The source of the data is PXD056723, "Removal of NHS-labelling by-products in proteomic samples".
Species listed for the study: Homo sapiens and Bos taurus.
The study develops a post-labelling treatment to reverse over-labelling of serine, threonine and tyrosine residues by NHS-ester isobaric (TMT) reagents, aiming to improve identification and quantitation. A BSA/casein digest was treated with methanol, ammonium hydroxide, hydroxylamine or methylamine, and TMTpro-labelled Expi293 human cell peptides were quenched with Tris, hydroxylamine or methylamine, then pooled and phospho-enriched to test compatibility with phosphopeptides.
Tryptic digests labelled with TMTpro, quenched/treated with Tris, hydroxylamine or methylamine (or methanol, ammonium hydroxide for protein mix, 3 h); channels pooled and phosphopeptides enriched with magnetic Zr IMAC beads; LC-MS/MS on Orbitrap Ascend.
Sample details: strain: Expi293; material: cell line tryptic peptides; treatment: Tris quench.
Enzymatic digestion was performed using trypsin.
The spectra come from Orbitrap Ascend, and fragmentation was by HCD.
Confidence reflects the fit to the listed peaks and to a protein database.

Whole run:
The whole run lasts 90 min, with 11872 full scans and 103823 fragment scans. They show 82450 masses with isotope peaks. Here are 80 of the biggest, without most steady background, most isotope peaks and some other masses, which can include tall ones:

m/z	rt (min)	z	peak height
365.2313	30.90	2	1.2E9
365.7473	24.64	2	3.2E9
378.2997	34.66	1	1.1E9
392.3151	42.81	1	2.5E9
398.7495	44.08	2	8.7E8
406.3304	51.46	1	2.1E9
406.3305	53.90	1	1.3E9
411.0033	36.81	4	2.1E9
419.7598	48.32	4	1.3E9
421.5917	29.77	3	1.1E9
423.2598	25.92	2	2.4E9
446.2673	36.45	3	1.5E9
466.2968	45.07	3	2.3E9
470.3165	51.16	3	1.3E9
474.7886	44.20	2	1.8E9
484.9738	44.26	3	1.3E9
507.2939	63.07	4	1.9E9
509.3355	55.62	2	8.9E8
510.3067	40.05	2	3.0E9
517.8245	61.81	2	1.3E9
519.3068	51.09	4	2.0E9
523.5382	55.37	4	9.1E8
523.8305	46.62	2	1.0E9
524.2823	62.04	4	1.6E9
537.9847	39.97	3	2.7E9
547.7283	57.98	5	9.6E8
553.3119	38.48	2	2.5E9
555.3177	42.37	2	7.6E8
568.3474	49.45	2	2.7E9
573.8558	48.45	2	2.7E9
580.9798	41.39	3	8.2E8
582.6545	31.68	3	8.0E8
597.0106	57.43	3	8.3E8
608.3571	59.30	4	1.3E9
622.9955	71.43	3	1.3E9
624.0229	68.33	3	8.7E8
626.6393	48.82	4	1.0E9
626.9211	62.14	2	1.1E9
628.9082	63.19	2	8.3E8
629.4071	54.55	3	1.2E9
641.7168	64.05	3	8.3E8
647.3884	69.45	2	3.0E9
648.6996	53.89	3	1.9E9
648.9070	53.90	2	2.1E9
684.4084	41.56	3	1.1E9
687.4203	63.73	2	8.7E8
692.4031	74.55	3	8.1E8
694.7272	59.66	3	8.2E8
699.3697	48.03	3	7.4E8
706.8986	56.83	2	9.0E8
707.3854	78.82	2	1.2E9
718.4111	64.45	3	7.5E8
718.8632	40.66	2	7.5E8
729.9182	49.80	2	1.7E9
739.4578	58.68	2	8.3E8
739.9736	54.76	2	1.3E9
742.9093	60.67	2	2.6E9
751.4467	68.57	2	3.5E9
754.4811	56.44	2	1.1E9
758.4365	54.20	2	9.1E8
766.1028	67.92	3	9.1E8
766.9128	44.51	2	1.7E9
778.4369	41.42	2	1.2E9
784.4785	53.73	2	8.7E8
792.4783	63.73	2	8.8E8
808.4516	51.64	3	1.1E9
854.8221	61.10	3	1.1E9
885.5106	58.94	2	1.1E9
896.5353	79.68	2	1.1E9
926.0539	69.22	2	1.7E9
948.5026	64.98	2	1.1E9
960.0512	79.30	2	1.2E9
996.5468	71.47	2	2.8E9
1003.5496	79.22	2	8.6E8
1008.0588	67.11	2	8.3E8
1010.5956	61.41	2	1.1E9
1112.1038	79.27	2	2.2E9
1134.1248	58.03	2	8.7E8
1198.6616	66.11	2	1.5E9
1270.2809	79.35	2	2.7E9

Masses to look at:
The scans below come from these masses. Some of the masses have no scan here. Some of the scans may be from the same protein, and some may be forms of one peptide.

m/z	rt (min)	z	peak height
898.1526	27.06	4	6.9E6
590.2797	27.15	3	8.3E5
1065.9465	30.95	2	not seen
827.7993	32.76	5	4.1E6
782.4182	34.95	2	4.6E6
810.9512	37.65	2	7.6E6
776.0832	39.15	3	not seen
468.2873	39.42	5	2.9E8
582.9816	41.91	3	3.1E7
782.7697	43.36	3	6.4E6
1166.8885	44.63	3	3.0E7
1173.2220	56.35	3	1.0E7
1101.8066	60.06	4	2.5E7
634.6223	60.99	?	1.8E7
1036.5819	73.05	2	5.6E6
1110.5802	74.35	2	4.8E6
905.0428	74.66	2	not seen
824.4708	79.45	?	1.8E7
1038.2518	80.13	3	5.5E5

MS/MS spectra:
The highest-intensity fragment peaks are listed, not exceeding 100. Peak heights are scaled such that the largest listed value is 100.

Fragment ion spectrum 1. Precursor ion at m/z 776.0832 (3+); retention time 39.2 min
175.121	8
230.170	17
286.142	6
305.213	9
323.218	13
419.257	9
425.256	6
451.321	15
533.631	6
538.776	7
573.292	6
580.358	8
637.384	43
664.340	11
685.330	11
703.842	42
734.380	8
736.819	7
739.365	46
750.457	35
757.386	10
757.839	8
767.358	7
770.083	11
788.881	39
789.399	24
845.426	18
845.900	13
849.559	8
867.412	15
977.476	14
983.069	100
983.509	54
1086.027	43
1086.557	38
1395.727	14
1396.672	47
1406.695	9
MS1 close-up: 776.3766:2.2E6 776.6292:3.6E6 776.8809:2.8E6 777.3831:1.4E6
Best hit: [+304.2071]-ARETGGAEGTGDAVLGEK[+304.2071]
Assignment confidence: strong
From: A-kinase anchor protein 1, mitochondrial (AKAP1, Q92667)
Assignments: b13²⁺ 739.365, y3 637.384, b12²⁺ 703.842, y4 750.457, b15²⁺ 845.426, y1 451.321, precursor-H2O³⁺ 770.083, b12 1406.695, cleaved tag 305.213, y2 580.358, b8²⁺ 538.776

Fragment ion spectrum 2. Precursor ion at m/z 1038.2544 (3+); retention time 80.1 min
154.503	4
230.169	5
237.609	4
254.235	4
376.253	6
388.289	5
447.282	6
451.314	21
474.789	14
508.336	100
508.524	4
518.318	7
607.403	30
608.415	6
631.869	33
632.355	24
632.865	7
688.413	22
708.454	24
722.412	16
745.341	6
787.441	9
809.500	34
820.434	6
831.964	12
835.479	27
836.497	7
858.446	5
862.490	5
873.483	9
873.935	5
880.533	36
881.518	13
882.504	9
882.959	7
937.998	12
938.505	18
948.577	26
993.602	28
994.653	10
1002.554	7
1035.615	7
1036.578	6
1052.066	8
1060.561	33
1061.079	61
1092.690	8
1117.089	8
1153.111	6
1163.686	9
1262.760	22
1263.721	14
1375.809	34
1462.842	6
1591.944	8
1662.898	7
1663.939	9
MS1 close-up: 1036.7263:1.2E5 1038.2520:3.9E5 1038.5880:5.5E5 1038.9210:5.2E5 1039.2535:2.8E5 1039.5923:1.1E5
Best hit: [+304.2071]-AAFQIISQVISEATEQVLATTVGK[+304.2071]
Assignment confidence: very strong
From: A-kinase anchor protein 1, mitochondrial (AKAP1, Q92667)
Assignments: y2 508.336, y6 880.533, y5 809.500, b10 1375.809, y3 607.403, y7 993.602, b5 835.479, b6 948.577, y4 708.454, b9 1262.760, y1 451.314, b4 722.412, b8 1163.686, y8 1092.690, b13 1662.898, b7 1035.615, b11 1462.842, b1 376.253, b2 447.282

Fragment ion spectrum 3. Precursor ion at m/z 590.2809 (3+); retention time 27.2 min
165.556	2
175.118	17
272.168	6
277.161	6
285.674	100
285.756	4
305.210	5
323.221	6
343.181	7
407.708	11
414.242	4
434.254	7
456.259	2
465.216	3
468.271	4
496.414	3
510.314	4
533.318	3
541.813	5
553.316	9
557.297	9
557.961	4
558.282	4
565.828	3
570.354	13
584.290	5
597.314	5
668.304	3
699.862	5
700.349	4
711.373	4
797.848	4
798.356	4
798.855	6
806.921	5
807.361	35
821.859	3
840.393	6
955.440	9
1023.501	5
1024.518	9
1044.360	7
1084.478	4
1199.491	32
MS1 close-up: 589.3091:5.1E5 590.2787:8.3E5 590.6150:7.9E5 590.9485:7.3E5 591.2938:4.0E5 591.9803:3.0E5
Best hit: [+304.2071]-EYNEDEDPAARR
Assignment confidence: very strong
From: Protein Red (IK, Q13123)
Assignments: y5²⁺ 285.674, b7 1199.491, y1 175.118, y5 570.354, y7²⁺ 407.708, b5 955.440, y5-NH3 553.316, b1 434.254, b11²⁺ 13C2 798.855, y5-NH3²⁺ 277.161, b4 840.393, b2 597.314, cleaved tag 305.210, precursor-H2O³⁺ 584.290, b3 711.373, b6 1084.478, b11²⁺ 13C 798.356, b11²⁺ 797.848, y8²⁺ 465.216, y11²⁺ 668.304, y4-NH3 456.259

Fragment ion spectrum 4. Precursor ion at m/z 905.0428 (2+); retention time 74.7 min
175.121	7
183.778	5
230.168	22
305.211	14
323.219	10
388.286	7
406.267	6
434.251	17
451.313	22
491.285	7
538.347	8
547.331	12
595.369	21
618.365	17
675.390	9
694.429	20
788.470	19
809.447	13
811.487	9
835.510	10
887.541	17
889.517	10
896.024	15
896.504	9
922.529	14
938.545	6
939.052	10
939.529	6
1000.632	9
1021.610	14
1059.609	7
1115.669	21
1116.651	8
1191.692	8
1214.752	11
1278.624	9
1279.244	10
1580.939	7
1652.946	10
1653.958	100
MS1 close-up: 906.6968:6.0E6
Best hit: [+304.2071]-EIAGIVLDVGSK[+304.2071]
Assignment confidence: very strong
From: Quinone oxidoreductase-like protein 1 (CRYZL1, O95825)
Assignments: y1 451.313, y3 595.369, b8 1115.669, y4 694.429, b5 788.470, b3 618.365, b1 434.251, b6 887.541, precursor-H2O²⁺ 896.024, y7 1021.610, y6 922.529, cleaved tag 305.211, y5 809.447, b2 547.331, b7 1000.632, b4 675.390, y9 1191.692, y2 538.347, a1 406.267

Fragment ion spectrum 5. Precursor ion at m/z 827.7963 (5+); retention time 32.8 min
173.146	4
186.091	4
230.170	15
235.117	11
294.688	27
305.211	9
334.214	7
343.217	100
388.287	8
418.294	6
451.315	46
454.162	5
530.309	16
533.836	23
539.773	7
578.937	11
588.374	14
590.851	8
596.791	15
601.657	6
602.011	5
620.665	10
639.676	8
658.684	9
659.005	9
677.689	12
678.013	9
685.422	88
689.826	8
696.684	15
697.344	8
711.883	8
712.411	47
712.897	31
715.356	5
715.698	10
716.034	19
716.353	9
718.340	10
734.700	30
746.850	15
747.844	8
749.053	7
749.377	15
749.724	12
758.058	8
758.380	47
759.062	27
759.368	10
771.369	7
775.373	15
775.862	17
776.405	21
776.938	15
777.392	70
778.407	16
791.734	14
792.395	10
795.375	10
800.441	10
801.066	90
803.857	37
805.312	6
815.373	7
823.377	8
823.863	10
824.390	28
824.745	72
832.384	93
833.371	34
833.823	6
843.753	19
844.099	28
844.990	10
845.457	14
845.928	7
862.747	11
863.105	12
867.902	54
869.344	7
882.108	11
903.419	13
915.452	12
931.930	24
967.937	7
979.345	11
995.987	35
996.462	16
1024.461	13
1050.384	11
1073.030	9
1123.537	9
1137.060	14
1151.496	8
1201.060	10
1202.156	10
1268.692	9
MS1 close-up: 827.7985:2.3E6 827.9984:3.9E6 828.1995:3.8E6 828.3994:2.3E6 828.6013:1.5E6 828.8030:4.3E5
Best hit: [+304.2071]-LK[+304.2071]TDNAGDQHGGGGGGGGGAGAAGGGGGGENYDDPHK[+304.2071]
Assignment confidence: very strong
From: Heterogeneous nuclear ribonucleoprotein L (HNRNPL, P14866)
Assignments: y3²⁺ 343.217, y14²⁺ 832.384, b22³⁺ 801.066, y3 685.422, b23³⁺ 824.745, b21³⁺ 777.392, y15²⁺ 867.902, b20³⁺ 758.380, b8²⁺ 712.411, y1 451.315, y13²⁺ 803.857, b19³⁺ 734.700, precursor-NH3⁵⁺ 824.390, y2²⁺ 294.688, y17²⁺ 931.930, b4²⁺ 533.836, b24³⁺ 843.753, b18³⁺ 13C 716.034, b17³⁺ 696.684, y11²⁺ 746.850, y12²⁺ 775.373, y7²⁺ 596.791, b20²⁺ 1137.060, y2 588.374, y20²⁺ 1024.461, y16²⁺ 903.419, b16³⁺ 677.689, b25³⁺ 862.747, internal-PH 235.117, y15³⁺ 578.937, b13³⁺ 620.665, y10²⁺ 718.340, b18³⁺ 715.698, y13-NH3²⁺ 795.375, y14-NH3²⁺ 823.863, y4 800.441, cleaved tag 305.211, b15³⁺ 658.684, b18²⁺ 1073.030, y14-H2O²⁺ 823.377, b5²⁺ 590.851, b14³⁺ 639.676, y9²⁺ 689.826, y6²⁺ 539.773, b12³⁺ 601.657, b1 418.294

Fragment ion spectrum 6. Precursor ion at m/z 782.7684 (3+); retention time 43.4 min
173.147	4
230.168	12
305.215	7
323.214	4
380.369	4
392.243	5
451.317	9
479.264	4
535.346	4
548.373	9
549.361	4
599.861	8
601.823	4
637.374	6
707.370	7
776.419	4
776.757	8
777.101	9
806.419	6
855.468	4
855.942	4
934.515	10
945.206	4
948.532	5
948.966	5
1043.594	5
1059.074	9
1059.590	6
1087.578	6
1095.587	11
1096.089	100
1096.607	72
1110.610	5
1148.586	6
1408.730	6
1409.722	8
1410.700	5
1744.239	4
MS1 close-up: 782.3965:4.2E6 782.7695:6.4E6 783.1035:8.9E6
Best hit: [+304.2071]-SSPMVQVDEK[+304.2071]GEK[+304.2071]
Assignment confidence: very strong
From: La-related protein 4 (LARP4, Q71RC2)
Assignments: b6 934.515, y1 451.317, precursor-NH3³⁺ 777.101, precursor-H2O³⁺ 776.757, y5²⁺ 599.861, cleaved tag 305.215, b4 707.370, b8 1148.586, b5 806.419, y3 637.374, b1 392.243, b10²⁺ 855.468, y4²⁺ 535.346

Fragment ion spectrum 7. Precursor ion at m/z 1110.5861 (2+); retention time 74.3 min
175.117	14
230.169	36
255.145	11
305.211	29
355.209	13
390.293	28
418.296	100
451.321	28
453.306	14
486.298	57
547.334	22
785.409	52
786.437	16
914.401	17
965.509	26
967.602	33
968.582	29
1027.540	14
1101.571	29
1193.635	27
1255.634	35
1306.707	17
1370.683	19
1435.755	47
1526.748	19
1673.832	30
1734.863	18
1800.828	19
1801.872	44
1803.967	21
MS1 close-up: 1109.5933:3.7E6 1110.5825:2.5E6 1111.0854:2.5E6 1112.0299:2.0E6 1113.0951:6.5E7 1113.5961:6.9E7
Best hit: [+304.2071]-IEFGVDEVIEPSDTLPR
Assignment confidence: very strong
From: Ubiquitin carboxyl-terminal hydrolase 10 (USP10, Q14694)
Assignments: b1 418.296, y4 486.298, y7 785.409, b10 1435.755, y11 1255.634, y15 1673.832, cleaved tag 305.211, precursor-H2O²⁺ 1101.571, a1 390.293, b8 1193.635, b6 965.509, b2 547.334, y14 1526.748, y12 1370.683, b13 1734.863, b9 1306.707, y1 175.117, y9 1027.540, y2-NH3 255.145

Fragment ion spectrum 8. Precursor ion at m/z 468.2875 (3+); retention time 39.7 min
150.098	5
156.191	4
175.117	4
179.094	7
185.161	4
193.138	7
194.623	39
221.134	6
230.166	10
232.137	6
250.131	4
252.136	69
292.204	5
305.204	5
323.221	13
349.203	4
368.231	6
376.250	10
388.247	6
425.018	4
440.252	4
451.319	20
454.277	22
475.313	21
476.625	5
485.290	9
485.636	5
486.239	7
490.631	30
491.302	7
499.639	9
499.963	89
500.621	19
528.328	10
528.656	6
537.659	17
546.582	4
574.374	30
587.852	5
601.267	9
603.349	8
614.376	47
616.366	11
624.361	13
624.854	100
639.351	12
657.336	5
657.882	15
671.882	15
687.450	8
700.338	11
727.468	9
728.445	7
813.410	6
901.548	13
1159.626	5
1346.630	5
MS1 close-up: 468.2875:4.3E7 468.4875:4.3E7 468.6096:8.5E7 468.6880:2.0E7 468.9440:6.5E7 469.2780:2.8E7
Best hit: unassigned

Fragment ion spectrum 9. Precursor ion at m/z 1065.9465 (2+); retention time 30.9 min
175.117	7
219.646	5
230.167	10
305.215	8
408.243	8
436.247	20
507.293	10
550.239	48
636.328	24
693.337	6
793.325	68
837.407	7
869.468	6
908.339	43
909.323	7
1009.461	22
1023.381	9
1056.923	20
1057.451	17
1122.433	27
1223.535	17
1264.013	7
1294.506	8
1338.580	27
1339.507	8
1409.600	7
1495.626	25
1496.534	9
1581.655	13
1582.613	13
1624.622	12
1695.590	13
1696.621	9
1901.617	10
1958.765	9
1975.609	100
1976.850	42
Best hit: [+304.2071]-MAEGGSGDVDDAGDC[+57.0215]SGAR
Assignment confidence: very strong
From: Armadillo repeat-containing X-linked protein 3 (ARMCX3, Q9UH62)
Assignments: y8 793.325, y5 550.239, y9 908.339, y11 1122.433, b11 1338.580, b3 636.328, b8 1009.461, b1 436.247, b10 1223.535, precursor-NH3²⁺ 1057.451, b14 1581.655, y17 1624.622, b2 507.293, y10 1023.381, y13 1294.506, cleaved tag 305.215, b6 837.407, y1 175.117, b12 1409.600

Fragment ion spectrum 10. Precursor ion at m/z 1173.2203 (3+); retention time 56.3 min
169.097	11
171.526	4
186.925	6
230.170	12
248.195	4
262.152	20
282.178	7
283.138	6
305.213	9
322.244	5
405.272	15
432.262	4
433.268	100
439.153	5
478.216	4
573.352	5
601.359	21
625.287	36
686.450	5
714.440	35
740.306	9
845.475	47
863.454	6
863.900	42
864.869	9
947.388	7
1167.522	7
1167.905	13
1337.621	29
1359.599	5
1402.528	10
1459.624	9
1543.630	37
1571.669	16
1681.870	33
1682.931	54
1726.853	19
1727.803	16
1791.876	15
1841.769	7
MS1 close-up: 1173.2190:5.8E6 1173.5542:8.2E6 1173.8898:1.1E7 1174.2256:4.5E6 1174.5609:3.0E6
Best hit: [+304.2071]-QPAIMPGQSYGLEDGSC[+57.0215]SYK[+304.2071]DFSESR
Assignment confidence: strong
From: Heterogeneous nuclear ribonucleoprotein L (HNRNPL, P14866)
Assignments: b1 433.268, b5 845.475, y12²⁺ 863.900, y5 625.287, b4 714.440, b3 601.359, y2 262.152, a1 405.272, b14 1791.876, internal-PA 169.097, y6 740.306, cleaved tag 305.213, internal-PAI 282.178, internal-PGQ 283.138, a4 686.450, a3 573.352, y4 478.216

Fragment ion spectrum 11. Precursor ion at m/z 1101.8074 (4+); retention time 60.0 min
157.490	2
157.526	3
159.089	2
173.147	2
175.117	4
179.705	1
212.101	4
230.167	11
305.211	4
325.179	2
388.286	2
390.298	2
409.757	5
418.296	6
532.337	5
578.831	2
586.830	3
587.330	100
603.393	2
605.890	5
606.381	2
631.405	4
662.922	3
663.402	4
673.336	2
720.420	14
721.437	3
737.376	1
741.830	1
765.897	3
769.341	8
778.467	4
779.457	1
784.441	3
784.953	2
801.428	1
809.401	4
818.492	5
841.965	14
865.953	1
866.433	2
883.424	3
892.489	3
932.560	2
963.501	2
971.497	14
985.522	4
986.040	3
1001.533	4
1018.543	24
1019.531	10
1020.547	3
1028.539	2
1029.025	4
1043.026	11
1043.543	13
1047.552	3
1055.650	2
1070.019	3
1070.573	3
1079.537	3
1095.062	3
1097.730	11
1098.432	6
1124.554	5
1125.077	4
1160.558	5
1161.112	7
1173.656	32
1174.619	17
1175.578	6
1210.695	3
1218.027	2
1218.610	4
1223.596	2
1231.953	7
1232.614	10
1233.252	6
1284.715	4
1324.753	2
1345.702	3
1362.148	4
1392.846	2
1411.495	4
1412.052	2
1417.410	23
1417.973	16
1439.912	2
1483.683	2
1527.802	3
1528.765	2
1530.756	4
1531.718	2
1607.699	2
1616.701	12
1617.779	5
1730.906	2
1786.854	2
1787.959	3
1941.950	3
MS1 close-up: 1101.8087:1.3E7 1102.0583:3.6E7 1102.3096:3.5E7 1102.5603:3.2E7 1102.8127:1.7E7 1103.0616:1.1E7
Best hit: [+304.2071]-LNVFK[+304.2071]NDQDTWDYTNPNLSGQGDPGSNPNK[+304.2071]R
Assignment confidence: very strong
From: Heterogeneous nuclear ribonucleoprotein L (HNRNPL, P14866)
Assignments: y8²⁺ 587.330, y8 1173.656, y16²⁺ 971.497, b9²⁺ 841.965, b7²⁺ 720.420, b12²⁺ 1043.026, y17-H2O²⁺ 1019.531, b1 418.296, b5²⁺ 605.890, y4²⁺ 409.757, b2 532.337, y19²⁺ 1160.558, b13²⁺ 1124.554, internal-NP 212.101, y13²⁺ 809.401, b3 631.405, cleaved tag 305.211, b11²⁺ 985.522, y12 1530.756, b4 778.467, y1 175.117, b10²⁺ 892.489, y10 1345.702, y18-H2O²⁺ 1070.019, b8²⁺ 784.441, y12²⁺ 765.897, b6²⁺ 662.922, a1 390.298, y25-H2O²⁺ 1531.718, b15-NH3²⁺ 1223.596, y8-NH3²⁺ 578.831, y17²⁺ 1028.539, y5 932.560, y14 1730.906, imm(W) 159.089, y14²⁺ 865.953, y11²⁺ 737.376

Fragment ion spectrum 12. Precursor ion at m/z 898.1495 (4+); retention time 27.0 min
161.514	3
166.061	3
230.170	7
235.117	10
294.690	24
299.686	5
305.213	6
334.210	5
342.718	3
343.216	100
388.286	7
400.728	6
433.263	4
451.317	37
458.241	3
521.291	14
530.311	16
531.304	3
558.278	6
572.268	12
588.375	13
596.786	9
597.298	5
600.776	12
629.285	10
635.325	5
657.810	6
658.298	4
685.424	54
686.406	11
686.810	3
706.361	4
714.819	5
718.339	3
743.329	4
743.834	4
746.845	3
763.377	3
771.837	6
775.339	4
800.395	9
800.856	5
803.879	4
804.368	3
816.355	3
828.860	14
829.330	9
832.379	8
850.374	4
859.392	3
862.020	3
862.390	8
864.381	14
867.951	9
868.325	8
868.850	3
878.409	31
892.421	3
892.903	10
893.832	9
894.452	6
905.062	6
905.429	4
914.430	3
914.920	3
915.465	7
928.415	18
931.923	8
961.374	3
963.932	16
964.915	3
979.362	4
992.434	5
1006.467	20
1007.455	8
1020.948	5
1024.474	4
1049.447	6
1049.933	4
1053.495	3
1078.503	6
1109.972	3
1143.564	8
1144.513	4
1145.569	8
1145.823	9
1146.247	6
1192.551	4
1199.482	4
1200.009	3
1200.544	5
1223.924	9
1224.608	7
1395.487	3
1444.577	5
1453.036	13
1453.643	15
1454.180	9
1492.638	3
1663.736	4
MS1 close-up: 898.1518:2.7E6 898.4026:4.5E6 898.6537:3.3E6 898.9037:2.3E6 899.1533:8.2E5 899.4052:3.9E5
Relative to scan 5, the neutral mass is about 545.38 Da lighter. The peaks in common include scan 5's y3, y3²⁺, y7²⁺, y10²⁺, y11²⁺, y14²⁺, y17²⁺ and y20²⁺. Moved by the same mass, divided by the ion's charge: that scan's b20²⁺ to 864.381 (b18²⁺ here).
Best hit: [+304.2071]-TDNAGDQHGGGGGGGGGAGAAGGGGGGENYDDPHK[+304.2071]
Assignment confidence: very strong
From: Heterogeneous nuclear ribonucleoprotein L (HNRNPL, P14866)
Assignments: y3²⁺ 343.216, y3 685.424, y1 451.317, b6 878.409, y2²⁺ 294.690, b7 1006.467, b20²⁺ 928.415, b21²⁺ 963.932, b2 521.291, b18²⁺ 864.381, b17²⁺ 828.860, y2 588.375, b8²⁺ 572.268, b9²⁺ 600.776, b19²⁺ 892.903, b10²⁺ 629.285, internal-PH 235.117, y7²⁺ 596.786, y14²⁺ 832.379, y17²⁺ 931.923, y5 915.465, y4²⁺ 400.728, cleaved tag 305.213, b15²⁺ 771.837, b24²⁺ 1049.447, b3 635.325, b22²⁺ 992.434, b13²⁺ 714.819, b32-NH3²⁺ 1444.577, b23²⁺ 1020.948, b9 1200.544, b14²⁺ 13C 743.834, b4 706.361, y20²⁺ 1024.474, b14²⁺ 743.329, y13²⁺ 803.879, y14 1663.736, y11²⁺ 746.845, y10²⁺ 718.339, y15-NH3²⁺ 859.392, y5²⁺ 458.241, y27³⁺ 816.355, b5 763.377

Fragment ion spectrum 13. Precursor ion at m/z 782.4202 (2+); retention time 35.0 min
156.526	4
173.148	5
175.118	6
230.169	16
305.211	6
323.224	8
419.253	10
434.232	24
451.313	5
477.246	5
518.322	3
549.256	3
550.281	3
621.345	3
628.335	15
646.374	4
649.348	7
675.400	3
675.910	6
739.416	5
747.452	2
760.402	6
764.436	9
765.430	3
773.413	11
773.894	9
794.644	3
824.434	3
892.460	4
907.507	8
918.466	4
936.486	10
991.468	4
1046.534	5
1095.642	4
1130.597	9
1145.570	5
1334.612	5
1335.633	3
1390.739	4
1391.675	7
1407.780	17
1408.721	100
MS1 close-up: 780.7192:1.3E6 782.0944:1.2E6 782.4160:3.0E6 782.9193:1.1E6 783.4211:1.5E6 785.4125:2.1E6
Best hit: [+304.2071]-NVQQQLDATSR
Assignment confidence: very strong
From: TIMELESS-interacting protein (TIPIN, Q9BVW5)
Assignments: y4 434.232, precursor-H2O²⁺ 773.413, b1 419.253, b7 1130.597, precursor-NH3²⁺ 773.894, y1 175.118, cleaved tag 305.211, y10 1145.570, y9 1046.534, b3 646.374, y8 918.466, b2 518.322, y5 549.256

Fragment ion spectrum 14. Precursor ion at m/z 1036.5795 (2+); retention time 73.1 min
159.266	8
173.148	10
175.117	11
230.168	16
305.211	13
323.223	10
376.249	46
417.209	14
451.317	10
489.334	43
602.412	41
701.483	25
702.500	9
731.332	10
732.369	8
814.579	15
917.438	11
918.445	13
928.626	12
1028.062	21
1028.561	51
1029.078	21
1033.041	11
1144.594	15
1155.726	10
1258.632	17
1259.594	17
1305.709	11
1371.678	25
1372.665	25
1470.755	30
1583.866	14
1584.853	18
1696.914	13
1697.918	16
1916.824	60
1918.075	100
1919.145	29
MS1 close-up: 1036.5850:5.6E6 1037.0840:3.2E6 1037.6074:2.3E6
Best hit: [+304.2071]-ALIVLNNLSVNAENQR
Assignment confidence: very strong
From: Armadillo repeat-containing X-linked protein 3 (ARMCX3, Q9UH62)
Assignments: precursor-NH3²⁺ 13C 1028.561, b1 376.249, b2 489.334, b3 602.412, y13 1470.755, b4 701.483, y12 1371.678, precursor-NH3²⁺ 1028.062, y11 1258.632, y15 13C 1697.918, b5 814.579, y14 1583.866, y3 417.209, cleaved tag 305.211, y15 1696.914, y8 13C 918.445, b6 928.626, y1 175.117, y8 917.438, b8 1155.726, y6 731.332

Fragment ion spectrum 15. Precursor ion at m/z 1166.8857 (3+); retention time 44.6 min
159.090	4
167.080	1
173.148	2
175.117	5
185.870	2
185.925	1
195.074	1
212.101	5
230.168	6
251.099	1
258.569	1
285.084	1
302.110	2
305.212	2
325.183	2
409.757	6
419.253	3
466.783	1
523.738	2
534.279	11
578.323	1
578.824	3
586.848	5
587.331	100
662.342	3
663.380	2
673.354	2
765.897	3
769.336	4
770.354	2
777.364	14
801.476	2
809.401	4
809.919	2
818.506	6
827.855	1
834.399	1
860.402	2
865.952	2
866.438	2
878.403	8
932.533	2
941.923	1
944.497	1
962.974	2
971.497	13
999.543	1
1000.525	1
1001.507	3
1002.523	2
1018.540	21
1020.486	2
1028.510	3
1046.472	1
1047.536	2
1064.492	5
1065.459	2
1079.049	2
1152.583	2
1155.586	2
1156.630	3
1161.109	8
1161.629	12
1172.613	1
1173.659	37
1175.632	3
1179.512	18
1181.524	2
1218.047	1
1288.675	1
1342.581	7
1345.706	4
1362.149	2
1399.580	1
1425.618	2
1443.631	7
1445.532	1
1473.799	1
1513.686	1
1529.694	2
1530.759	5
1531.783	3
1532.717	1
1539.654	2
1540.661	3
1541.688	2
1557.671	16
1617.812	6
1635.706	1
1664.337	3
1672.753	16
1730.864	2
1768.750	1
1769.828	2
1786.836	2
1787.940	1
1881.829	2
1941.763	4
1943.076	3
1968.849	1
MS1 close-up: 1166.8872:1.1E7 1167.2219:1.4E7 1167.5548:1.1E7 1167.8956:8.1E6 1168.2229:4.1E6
Compared with scan 11, this peptide measures about 905.57 Da lighter. Recurring here: scan 11's y8, y8²⁺, y10, y12, y12²⁺, y13²⁺, y14²⁺ and y16²⁺.
Best hit: [+304.2071]-NDQDTWDYTNPNLSGQGDPGSNPNK[+304.2071]R
Assignment confidence: very strong
From: Heterogeneous nuclear ribonucleoprotein L (HNRNPL, P14866)
Assignments: y8²⁺ 587.331, y8 1173.659, b7 1179.512, b10 1557.671, b4 777.364, y16²⁺ 971.497, b2 534.279, b5 878.403, b9 1443.631, b8 1342.581, y4 818.506, y13 1617.812, y4²⁺ 409.757, y12 1530.759, internal-NP 212.101, b6 1064.492, y1 175.117, imm(W) 159.090, y13²⁺ 809.401, y10 1345.706, y17²⁺ 1028.510, b3 662.342, b1 419.253, b10-NH3 1540.661, y12²⁺ 765.897, y8-NH3 1156.630, y8-NH3²⁺ 578.824, b10-H2O 1539.654, b9-H2O 1425.618, y5 932.533, b13 1881.829, cleaved tag 305.212, internal-PNL 325.183, y10²⁺ 673.354, y14 1730.864, y16-NH3²⁺ 962.974, internal-WD 302.110, b5-H2O 860.402, y18²⁺ 1079.049, y4-NH3 801.476, y14²⁺ 865.952, b12 1768.750, b6-H2O 1046.472, y9 1288.675, y8-H2O²⁺ 578.323, b14 1968.849, y5²⁺ 466.783

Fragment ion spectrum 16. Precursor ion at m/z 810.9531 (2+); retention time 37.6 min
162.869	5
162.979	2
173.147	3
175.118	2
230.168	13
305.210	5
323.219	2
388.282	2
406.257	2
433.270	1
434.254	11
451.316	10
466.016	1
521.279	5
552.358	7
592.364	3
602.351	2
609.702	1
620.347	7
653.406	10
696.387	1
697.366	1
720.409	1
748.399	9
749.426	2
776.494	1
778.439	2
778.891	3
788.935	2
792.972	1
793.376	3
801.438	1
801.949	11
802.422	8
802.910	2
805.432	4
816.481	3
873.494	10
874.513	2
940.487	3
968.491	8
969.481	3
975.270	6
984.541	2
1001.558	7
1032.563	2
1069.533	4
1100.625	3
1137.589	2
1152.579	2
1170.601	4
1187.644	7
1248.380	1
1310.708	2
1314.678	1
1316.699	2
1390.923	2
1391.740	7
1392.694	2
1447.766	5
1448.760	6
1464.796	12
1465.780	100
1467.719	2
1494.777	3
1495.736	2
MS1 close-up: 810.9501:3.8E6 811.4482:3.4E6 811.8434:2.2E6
Best hit: [+304.2071]-ESVQGYTTK[+304.2071]
Assignment confidence: very strong
From: Ubiquitin carboxyl-terminal hydrolase 10 (USP10, Q14694)
Assignments: b1 434.254, precursor-H2O²⁺ 801.949, y1 451.316, y3 653.406, y5 873.494, b4 748.399, b6 968.491, y6 1001.558, y8 1187.644, y2 552.358, b3 620.347, b2 521.279, cleaved tag 305.210, b7 1069.533, b5 805.432, b8 1170.601, y7 1100.625, y4 816.481, a3 592.364, y6-NH3 984.541, a1 406.257, b3-H2O 602.351, b8-H2O 1152.579

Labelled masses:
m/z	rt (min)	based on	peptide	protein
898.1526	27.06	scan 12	[+304.2071]-TDNAGDQHGGGGGGGGGAGAAGGGGGGENYDDPHK[+304.2071]	HNRNPL
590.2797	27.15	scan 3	[+304.2071]-EYNEDEDPAARR	IK
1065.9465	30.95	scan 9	[+304.2071]-MAEGGSGDVDDAGDC[+57.0215]SGAR	ARMCX3
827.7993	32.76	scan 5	[+304.2071]-LK[+304.2071]TDNAGDQHGGGGGGGGGAGAAGGGGGGENYDDPHK[+304.2071]	HNRNPL
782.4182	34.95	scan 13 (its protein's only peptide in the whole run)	[+304.2071]-NVQQQLDATSR	TIPIN (rests on one peptide)
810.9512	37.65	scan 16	[+304.2071]-ESVQGYTTK[+304.2071]	USP10
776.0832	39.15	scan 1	[+304.2071]-ARETGGAEGTGDAVLGEK[+304.2071]	AKAP1
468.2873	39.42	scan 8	unlabelled	-
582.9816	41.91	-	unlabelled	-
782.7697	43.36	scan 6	[+304.2071]-SSPMVQVDEK[+304.2071]GEK[+304.2071]	LARP4
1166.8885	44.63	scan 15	[+304.2071]-NDQDTWDYTNPNLSGQGDPGSNPNK[+304.2071]R	HNRNPL
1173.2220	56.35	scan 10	[+304.2071]-QPAIMPGQSYGLEDGSC[+57.0215]SYK[+304.2071]DFSESR	HNRNPL
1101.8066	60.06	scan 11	[+304.2071]-LNVFK[+304.2071]NDQDTWDYTNPNLSGQGDPGSNPNK[+304.2071]R	HNRNPL
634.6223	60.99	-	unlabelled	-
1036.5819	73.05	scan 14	[+304.2071]-ALIVLNNLSVNAENQR	ARMCX3
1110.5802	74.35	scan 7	[+304.2071]-IEFGVDEVIEPSDTLPR	USP10
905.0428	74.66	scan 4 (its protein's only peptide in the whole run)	[+304.2071]-EIAGIVLDVGSK[+304.2071]	CRYZL1 (rests on one peptide)
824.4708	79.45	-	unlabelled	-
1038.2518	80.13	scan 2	[+304.2071]-AAFQIISQVISEATEQVLATTVGK[+304.2071]	AKAP1

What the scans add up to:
- Scans 1 and 2: 2 peptides of A-kinase anchor protein 1, mitochondrial (AKAP1, Q92667). These scans cover residues 196-213 and 347-370 of its 903 residues.
- Scans 5, 10, 11, 12 and 15: 5 peptides of Heterogeneous nuclear ribonucleoprotein L (HNRNPL, P14866). These scans cover residues 61-97, 273-303 and 456-481 of its 589 residues.
- Scans 7 and 16: 2 peptides of Ubiquitin carboxyl-terminal hydrolase 10 (USP10, Q14694). These scans cover residues 57-73 and 654-662 of its 798 residues.
- Scans 9 and 14: 2 peptides of Armadillo repeat-containing X-linked protein 3 (ARMCX3, Q9UH62). These scans cover residues 38-56 and 183-198 of its 379 residues.